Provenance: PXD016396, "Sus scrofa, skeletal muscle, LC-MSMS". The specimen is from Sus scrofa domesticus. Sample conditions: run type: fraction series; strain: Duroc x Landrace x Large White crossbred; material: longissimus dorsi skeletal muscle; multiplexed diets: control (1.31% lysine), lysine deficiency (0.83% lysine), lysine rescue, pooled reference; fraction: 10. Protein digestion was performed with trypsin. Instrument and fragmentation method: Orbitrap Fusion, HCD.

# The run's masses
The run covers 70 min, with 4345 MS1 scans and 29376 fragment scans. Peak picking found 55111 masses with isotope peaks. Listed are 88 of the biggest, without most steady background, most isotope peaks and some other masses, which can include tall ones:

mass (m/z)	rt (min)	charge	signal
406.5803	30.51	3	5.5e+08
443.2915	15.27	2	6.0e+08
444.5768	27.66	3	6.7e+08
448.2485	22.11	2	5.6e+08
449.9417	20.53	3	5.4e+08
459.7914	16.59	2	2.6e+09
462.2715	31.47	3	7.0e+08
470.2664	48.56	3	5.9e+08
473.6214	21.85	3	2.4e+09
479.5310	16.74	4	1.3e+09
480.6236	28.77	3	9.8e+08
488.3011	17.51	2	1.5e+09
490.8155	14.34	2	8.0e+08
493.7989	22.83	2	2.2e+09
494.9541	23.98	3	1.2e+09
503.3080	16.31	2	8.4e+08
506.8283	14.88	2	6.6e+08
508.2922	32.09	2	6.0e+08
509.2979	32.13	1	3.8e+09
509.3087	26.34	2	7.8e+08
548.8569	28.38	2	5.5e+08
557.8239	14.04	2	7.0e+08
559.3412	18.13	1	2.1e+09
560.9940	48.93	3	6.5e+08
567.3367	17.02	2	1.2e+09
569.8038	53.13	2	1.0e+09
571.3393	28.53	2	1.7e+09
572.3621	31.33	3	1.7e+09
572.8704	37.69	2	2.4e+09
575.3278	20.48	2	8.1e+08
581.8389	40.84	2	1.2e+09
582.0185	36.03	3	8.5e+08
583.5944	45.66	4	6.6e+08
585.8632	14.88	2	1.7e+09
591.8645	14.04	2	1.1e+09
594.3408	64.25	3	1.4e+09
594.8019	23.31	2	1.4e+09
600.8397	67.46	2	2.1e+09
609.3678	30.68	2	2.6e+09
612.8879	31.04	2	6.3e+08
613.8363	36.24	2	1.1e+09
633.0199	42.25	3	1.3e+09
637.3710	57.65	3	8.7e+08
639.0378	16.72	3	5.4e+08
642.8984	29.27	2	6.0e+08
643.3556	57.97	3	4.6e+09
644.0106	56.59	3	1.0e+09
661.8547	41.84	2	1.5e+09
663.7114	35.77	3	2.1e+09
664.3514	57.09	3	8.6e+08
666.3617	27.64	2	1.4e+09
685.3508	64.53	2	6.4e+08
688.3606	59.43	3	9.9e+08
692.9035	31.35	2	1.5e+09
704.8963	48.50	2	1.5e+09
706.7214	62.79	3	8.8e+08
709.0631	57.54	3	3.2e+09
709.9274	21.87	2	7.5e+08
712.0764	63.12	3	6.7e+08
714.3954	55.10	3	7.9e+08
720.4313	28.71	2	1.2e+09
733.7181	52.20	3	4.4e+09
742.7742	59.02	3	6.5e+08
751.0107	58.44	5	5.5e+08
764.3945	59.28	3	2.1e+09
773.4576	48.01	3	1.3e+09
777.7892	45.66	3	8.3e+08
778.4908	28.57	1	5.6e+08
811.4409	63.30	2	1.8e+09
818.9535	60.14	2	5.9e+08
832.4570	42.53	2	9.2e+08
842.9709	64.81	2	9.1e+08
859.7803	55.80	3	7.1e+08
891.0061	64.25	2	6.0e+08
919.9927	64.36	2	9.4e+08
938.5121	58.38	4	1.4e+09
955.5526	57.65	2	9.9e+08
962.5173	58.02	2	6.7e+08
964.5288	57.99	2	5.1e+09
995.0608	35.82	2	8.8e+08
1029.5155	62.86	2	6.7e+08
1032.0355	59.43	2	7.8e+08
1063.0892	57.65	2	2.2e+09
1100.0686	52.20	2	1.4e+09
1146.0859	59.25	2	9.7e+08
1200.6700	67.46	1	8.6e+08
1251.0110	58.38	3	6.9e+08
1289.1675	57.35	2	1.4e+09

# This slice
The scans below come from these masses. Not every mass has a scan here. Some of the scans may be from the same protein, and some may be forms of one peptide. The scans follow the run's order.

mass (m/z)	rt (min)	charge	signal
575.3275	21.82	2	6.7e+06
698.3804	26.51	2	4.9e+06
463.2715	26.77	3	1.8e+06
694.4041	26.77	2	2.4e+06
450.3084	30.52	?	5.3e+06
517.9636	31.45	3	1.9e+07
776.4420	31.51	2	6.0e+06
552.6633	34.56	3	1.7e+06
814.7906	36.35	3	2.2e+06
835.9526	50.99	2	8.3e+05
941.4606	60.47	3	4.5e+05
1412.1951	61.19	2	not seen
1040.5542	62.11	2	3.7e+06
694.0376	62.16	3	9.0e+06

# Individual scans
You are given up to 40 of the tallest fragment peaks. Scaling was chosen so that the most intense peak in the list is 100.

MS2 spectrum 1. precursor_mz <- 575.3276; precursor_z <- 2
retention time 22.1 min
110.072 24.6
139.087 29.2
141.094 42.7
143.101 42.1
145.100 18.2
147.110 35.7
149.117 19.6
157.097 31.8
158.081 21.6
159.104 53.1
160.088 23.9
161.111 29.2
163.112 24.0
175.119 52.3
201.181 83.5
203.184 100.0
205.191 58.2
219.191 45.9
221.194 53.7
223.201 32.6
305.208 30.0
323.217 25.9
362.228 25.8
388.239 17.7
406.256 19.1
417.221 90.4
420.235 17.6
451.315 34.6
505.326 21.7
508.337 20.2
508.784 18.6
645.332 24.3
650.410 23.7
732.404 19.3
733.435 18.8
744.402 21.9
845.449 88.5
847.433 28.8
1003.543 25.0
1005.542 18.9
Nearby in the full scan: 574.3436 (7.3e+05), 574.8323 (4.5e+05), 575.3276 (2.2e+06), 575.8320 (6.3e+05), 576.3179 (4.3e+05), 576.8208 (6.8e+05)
Assigned peaks: 417.22 [y3]; 175.12 [y1]; 645.33 [y5]; 505.33 [b2]; 733.44 [b4]
Match: [iTRAQ8plex]-LSLDQNR
Conf.: low, 40%
Alternatives: n/a

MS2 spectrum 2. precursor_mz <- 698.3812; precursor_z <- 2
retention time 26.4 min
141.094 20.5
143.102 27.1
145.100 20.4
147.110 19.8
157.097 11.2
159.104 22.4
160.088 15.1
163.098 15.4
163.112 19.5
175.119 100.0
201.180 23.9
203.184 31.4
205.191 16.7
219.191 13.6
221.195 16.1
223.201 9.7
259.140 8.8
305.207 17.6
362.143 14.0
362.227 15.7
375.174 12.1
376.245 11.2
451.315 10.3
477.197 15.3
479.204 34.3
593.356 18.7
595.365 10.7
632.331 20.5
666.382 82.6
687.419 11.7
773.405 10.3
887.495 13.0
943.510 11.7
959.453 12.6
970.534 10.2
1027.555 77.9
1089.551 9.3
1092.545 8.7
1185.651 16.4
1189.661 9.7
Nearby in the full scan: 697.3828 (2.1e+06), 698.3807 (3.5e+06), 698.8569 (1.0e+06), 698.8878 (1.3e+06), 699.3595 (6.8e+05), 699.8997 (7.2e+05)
Assigned peaks: 175.12 [y1]; 666.38 [parent-CH4SO++]; 362.23 [b1]; 887.50 [y8]; 943.51 [b7-CH4SO]; 687.42 [y6]; 773.41 [b5-CH4SO]; 970.53 [y9-CH4SO]; 259.14 [y2-NH3]
Match: [iTRAQ8plex]-GM[Oxidation]AEQVAITR
Conf.: high, 90%
Alternatives: n/a

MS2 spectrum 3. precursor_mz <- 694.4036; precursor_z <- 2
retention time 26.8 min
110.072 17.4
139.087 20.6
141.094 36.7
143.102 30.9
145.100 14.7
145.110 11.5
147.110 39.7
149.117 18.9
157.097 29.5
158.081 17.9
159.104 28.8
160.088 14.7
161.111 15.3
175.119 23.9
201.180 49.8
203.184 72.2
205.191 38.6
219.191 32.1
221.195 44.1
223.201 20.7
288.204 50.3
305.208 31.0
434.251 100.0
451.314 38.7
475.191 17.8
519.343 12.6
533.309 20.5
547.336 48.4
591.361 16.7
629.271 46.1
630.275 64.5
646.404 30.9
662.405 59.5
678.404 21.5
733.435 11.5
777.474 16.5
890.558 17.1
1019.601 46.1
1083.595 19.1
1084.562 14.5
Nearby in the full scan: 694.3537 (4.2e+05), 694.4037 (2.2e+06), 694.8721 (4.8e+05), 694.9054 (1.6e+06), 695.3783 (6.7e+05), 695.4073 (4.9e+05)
Assigned peaks: 434.25 [b1]; 662.41 [parent-CH4SO++]; 547.34 [b2]; 451.31 [y1]; 305.21 [tag ion]; 646.40 [b3]; 678.40 [y4-CH4SO]; 890.56 [y6-CH4SO]; 777.47 [y5-CH4SO]; 519.34 [a2]; 733.44 [b4]
Match: [iTRAQ8plex]-EIVSGM[Oxidation]K[iTRAQ8plex]
Conf.: very high, 99%
Alternatives: n/a

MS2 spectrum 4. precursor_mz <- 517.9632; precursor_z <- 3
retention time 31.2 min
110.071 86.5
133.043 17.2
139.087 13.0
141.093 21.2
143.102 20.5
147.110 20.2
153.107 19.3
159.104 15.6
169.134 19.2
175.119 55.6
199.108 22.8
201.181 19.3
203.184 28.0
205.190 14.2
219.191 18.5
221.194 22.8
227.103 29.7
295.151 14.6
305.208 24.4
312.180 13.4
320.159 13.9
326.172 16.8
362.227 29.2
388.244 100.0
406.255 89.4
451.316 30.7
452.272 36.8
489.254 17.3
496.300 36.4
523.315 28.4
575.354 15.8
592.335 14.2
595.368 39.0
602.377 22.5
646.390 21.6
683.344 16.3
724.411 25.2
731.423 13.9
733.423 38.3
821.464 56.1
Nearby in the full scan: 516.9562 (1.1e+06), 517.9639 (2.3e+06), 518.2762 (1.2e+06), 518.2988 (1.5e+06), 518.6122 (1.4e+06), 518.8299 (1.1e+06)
Assigned peaks: 110.07 [Imm-H]; 821.46 [y7]; 175.12 [y1]; 595.37 [y5]; 496.30 [y4]; 724.41 [y6]; 602.38 [b3]; 326.17 [PVE internal]; 295.15 [y2-NH3]; 731.42 [b4]; 312.18 [y2]
Match: [iTRAQ8plex]-TPVEPEVAIHR
Conf.: very high, 99%
Alternatives: n/a

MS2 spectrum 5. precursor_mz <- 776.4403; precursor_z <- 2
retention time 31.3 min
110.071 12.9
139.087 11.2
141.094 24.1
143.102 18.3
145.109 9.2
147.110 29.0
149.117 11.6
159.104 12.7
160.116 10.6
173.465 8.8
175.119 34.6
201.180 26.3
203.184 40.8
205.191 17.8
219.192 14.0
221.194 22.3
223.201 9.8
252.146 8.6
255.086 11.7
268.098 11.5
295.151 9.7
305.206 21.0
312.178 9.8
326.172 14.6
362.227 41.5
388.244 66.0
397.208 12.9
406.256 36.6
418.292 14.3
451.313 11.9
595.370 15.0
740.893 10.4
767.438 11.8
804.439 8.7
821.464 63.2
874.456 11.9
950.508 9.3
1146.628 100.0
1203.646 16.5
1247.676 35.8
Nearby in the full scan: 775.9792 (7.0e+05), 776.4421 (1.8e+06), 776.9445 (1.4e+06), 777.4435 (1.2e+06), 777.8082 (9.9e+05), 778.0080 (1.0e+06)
Same neutral mass as scan 4, at another charge and at about the same time. Shared peaks include that scan's y1, y2, y5 and y7.
Assigned peaks: 1146.63 [y10]; 821.46 [y7]; 175.12 [y1]; 595.37 [y5]; 326.17 [PVE internal]; 110.07 [Imm-H]; 397.21 [PEVA internal]; 767.44 [parent-H2O++]; 312.18 [y2]; 295.15 [y2-NH3]; 950.51 [y8]; 804.44 [y7-NH3]
Match: [iTRAQ8plex]-TPVEPEVAIHR
Conf.: very high, 99%
Alternatives: n/a

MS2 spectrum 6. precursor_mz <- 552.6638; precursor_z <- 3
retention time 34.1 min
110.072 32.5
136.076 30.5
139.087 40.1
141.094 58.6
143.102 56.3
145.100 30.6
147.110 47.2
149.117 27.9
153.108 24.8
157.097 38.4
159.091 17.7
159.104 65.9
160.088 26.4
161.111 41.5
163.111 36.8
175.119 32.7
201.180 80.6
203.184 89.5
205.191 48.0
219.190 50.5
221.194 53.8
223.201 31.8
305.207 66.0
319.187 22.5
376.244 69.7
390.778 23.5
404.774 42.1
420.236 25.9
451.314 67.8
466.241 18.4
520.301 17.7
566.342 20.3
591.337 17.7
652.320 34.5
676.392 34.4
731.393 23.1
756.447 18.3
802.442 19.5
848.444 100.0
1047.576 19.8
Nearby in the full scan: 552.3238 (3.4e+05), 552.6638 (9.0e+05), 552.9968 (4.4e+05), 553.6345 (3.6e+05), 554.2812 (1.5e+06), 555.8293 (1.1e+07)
Assigned peaks: 848.44 [y7]; 376.24 [b1]; 404.77 [b2++]; 652.32 [y5]; 175.12 [y1]; 136.08 [Imm-Y]; 466.24 [y4]; 159.09 [Imm-W]
Match: [iTRAQ8plex]-AK[iTRAQ8plex]PVWYAGR
Conf.: very high, 99%
Alternatives: n/a

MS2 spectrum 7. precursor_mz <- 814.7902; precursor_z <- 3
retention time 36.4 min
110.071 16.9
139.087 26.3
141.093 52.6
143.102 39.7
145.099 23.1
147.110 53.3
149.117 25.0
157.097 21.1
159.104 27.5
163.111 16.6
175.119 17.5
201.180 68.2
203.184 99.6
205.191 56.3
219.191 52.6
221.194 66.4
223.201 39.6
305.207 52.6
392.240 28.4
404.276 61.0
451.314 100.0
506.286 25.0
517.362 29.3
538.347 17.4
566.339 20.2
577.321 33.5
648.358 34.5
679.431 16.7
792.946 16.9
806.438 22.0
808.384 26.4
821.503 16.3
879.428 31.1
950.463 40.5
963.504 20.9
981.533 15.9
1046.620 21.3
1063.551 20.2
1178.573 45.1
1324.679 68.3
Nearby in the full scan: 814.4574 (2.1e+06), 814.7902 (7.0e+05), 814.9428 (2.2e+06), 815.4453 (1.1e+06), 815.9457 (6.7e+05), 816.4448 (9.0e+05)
Assigned peaks: 404.28 [b1]; 517.36 [b2]; 1046.62 [y6]; 963.50 [y15++]; 175.12 [y1]; 792.95 [y12++]
Match: [iTRAQ8plex]-VIPEDGPAAQNPENVK[iTRAQ8plex]R
Conf.: moderate, 70%
Alternatives: n/a

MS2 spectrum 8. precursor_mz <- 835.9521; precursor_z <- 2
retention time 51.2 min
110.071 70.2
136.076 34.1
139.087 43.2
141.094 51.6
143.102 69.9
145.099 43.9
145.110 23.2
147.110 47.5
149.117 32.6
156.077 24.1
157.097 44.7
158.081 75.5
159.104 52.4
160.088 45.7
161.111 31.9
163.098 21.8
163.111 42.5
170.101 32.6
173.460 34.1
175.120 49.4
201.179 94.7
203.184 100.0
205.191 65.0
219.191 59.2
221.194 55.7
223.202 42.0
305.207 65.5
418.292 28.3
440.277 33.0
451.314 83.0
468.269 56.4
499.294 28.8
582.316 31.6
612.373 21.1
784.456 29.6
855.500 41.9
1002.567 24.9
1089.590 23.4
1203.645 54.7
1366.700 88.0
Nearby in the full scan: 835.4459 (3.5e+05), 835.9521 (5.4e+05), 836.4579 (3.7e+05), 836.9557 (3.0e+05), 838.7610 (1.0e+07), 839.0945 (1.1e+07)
Assigned peaks: 451.31 [y1]; 468.27 [b1]; 1203.65 [y8]; 136.08 [Imm-Y]; 440.28 [a1]; 582.32 [b2]; 1002.57 [y6]; 1089.59 [y7]
Match: [iTRAQ8plex]-YNSYSVMAK[iTRAQ8plex]
Conf.: low, 55%
Alternatives: n/a

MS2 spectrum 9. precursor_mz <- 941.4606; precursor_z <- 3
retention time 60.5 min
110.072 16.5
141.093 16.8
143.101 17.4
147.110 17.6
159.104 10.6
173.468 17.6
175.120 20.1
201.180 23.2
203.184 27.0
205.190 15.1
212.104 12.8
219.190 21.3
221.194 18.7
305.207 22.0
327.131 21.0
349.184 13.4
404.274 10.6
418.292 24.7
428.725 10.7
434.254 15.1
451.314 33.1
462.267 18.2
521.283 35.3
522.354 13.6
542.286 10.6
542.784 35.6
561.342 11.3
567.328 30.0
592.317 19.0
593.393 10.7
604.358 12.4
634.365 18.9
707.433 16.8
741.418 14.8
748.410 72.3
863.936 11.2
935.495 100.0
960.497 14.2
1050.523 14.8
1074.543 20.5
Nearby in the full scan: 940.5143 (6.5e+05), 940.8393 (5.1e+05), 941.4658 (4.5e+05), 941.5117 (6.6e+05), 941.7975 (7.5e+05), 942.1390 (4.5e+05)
Assigned peaks: 935.50 [y8]; 748.41 [b4]; 521.28 [b2]; 327.13 [NPD internal]; 1074.54 [b7]; 175.12 [y1]; 634.37 [b3]; 462.27 [y4]; 1050.52 [y9]; 960.50 [b6]; 349.18 [y3]; 561.34 [y5]
Match: [iTRAQ8plex]-TDLNPDNLQGGDDLDPNYVLSSR
Conf.: very high, 99%
Alternatives: n/a
Probable co-eluting peptide: [iTRAQ8plex]-LGEHNIDVLEGNEQFINAAK[iTRAQ8plex] [z=3] - 522.35 [y2]; 593.39 [y3]; 604.36 [b3]; 707.43 [y4]; 741.42 [b4]

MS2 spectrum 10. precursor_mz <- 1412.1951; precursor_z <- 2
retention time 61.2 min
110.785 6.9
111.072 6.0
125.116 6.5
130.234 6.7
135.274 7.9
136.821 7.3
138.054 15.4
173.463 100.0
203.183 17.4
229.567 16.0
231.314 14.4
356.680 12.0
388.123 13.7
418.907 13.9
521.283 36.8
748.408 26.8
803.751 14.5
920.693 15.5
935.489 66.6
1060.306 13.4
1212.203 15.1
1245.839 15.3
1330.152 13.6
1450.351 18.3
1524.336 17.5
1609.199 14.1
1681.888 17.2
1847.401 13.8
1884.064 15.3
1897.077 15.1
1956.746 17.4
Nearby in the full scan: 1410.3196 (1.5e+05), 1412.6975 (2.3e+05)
Assigned peaks: 935.49 [y8]; 521.28 [b2]; 748.41 [b4]
Match: [iTRAQ8plex]-TDLNPDNLQGGDDLDPNYVLSSR isolated at M+1
Conf.: low, 60%
Alternatives: n/a

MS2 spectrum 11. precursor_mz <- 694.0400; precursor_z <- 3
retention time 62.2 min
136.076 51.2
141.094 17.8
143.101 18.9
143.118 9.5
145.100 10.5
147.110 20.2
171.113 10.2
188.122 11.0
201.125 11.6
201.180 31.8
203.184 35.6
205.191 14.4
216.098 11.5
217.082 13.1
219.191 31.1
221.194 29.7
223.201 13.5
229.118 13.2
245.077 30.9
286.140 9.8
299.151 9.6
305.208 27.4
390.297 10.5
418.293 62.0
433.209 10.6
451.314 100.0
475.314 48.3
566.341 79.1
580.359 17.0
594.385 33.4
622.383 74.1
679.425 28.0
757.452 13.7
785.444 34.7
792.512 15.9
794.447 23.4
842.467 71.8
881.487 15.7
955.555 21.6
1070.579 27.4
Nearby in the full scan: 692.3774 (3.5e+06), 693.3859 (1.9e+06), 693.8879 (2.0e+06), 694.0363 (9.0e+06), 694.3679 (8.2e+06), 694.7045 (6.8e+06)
Assigned peaks: 451.31 [y1]; 566.34 [y2]; 622.38 [b3]; 842.47 [b5]; 418.29 [b1]; 136.08 [Imm-Y]; 475.31 [b2]; 785.44 [b4]; 594.39 [a3]; 245.08 [DE internal]; 679.43 [y3]; 1070.58 [b7]; 794.45 [y4]; 955.56 [b6]; 881.49 [y5]; 757.45 [a4]; 229.12 [LD internal]; 217.08 [ES internal]; 390.30 [a1]; 171.11 [GL internal]; 286.14 [GLD internal]; 143.12 [GL-CO internal]
Match: [iTRAQ8plex]-LGFYGLDESDLDK[iTRAQ8plex]
Conf.: very high, 99%
Alternatives: n/a

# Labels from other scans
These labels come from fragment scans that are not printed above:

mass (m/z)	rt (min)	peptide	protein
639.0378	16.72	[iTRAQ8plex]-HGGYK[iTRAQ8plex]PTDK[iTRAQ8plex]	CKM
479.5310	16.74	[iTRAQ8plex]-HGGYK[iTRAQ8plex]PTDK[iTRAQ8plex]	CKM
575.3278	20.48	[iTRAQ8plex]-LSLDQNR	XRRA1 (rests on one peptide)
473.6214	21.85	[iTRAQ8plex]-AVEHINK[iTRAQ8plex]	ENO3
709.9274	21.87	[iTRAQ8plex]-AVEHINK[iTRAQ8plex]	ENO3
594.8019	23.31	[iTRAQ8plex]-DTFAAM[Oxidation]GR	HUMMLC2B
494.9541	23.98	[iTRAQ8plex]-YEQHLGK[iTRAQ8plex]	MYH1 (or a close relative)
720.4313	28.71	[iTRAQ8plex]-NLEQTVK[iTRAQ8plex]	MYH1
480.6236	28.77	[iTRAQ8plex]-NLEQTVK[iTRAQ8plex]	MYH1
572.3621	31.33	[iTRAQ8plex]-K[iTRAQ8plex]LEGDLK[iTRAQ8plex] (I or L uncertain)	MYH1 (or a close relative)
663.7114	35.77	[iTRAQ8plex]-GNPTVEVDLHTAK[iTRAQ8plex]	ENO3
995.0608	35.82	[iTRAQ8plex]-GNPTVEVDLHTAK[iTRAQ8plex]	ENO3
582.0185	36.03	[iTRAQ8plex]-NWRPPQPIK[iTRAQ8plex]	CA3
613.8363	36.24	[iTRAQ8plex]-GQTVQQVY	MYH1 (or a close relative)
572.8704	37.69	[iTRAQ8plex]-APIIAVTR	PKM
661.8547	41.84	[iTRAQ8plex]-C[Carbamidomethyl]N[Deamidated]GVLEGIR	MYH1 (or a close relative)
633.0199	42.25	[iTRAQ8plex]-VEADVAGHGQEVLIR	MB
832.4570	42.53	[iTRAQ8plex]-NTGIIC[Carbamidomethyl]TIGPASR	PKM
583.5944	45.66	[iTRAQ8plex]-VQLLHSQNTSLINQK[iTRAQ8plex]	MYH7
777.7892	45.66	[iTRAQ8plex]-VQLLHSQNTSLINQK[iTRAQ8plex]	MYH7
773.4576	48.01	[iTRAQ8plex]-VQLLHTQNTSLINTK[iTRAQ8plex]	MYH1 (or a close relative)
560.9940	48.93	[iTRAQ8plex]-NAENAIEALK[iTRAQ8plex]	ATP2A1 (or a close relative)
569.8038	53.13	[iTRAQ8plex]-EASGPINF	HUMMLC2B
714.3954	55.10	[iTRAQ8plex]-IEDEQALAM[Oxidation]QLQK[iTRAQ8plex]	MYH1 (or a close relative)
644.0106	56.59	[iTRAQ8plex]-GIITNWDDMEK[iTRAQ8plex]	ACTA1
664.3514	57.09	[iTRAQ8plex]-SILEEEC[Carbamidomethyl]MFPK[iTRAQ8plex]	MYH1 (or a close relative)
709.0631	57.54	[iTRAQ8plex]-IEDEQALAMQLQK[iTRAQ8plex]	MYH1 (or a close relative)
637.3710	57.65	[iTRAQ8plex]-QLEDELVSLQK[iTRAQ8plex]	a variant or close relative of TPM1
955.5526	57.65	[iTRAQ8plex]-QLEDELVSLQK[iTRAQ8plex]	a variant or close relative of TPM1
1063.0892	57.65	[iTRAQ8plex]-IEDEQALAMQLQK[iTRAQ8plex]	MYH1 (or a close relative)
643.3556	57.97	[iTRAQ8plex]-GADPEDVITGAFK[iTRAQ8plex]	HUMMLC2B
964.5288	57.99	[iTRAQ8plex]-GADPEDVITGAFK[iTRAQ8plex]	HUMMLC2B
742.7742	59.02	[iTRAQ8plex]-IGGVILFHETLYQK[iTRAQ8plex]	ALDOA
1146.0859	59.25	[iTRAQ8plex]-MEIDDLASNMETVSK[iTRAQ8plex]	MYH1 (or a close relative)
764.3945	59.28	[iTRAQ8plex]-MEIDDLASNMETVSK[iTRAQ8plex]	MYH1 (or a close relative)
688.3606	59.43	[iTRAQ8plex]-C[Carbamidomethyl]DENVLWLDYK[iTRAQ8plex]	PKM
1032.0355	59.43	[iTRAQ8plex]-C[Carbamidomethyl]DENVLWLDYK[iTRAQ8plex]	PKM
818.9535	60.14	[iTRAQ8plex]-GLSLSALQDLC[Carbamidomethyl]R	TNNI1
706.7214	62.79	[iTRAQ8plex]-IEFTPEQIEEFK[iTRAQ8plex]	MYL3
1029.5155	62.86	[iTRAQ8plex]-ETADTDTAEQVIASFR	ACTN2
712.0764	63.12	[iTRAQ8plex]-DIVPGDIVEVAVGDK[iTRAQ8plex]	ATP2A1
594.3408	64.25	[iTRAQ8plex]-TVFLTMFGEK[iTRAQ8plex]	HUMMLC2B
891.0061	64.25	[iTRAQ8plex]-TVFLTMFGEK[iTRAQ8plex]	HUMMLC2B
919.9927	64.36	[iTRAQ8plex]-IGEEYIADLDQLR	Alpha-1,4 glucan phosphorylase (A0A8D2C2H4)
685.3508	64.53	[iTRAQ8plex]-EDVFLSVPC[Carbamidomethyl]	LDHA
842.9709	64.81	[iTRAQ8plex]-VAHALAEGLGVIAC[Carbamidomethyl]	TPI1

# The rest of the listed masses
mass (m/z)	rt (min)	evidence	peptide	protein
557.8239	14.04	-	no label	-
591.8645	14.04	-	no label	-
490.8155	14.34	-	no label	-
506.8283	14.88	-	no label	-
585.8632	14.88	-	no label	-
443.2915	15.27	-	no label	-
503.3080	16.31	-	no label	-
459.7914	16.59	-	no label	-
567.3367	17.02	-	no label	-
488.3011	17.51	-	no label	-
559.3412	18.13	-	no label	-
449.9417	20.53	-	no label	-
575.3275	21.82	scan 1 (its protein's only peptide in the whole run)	[iTRAQ8plex]-LSLDQNR (only a guess)	XRRA1, if the peptide is right (rests on one peptide)
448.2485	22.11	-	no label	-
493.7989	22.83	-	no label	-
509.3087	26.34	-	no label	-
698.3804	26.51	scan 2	[iTRAQ8plex]-GM[Oxidation]AEQVAITR	OGDH
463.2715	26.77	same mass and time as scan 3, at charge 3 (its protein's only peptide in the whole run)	[iTRAQ8plex]-EIVSGM[Oxidation]K[iTRAQ8plex]	ARHGDIA (rests on one peptide)
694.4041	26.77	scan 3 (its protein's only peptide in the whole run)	[iTRAQ8plex]-EIVSGM[Oxidation]K[iTRAQ8plex]	ARHGDIA (rests on one peptide)
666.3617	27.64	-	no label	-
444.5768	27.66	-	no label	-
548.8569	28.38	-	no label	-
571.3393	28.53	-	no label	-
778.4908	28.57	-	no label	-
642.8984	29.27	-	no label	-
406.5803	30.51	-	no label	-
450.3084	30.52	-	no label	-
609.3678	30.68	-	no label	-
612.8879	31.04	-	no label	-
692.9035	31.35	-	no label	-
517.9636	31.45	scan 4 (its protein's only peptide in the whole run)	[iTRAQ8plex]-TPVEPEVAIHR	RPS20 (rests on one peptide)
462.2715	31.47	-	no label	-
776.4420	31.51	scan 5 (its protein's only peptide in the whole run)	[iTRAQ8plex]-TPVEPEVAIHR	RPS20 (rests on one peptide)
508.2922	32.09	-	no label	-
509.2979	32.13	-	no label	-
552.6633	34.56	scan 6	[iTRAQ8plex]-AK[iTRAQ8plex]PVWYAGR	OGDH
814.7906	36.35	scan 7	[iTRAQ8plex]-VIPEDGPAAQNPENVK[iTRAQ8plex]R (uncertain)	OGDH, if the peptide is right
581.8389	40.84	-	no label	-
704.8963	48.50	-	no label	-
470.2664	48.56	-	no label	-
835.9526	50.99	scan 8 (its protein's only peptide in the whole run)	[iTRAQ8plex]-YNSYSVMAK[iTRAQ8plex] (uncertain)	Adhesion G protein-coupled receptor F5 (A0A4X1V227), if the peptide is right (rests on one peptide)
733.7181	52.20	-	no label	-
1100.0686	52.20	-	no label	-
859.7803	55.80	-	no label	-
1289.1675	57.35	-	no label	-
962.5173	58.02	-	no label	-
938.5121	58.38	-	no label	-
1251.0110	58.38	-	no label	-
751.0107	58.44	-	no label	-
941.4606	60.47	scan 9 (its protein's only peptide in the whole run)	[iTRAQ8plex]-TDLNPDNLQGGDDLDPNYVLSSR	CKB (rests on one peptide)
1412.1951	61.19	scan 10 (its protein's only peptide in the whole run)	[iTRAQ8plex]-TDLNPDNLQGGDDLDPNYVLSSR isolated at M+1 (uncertain)	CKB, if the peptide is right (rests on one peptide)
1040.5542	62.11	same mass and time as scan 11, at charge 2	[iTRAQ8plex]-LGFYGLDESDLDK[iTRAQ8plex]	OGDH
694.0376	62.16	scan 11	[iTRAQ8plex]-LGFYGLDESDLDK[iTRAQ8plex]	OGDH
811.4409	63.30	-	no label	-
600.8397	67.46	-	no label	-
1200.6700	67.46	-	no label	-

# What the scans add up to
- Scans 2, 6 and 11: 3 peptides of 2-oxoglutarate dehydrogenase complex component E1 (OGDH, A0A286ZV48). These scans cover residues 172-184, 877-886 and 937-945 of its 980 residues. Scan 7 may belong here too.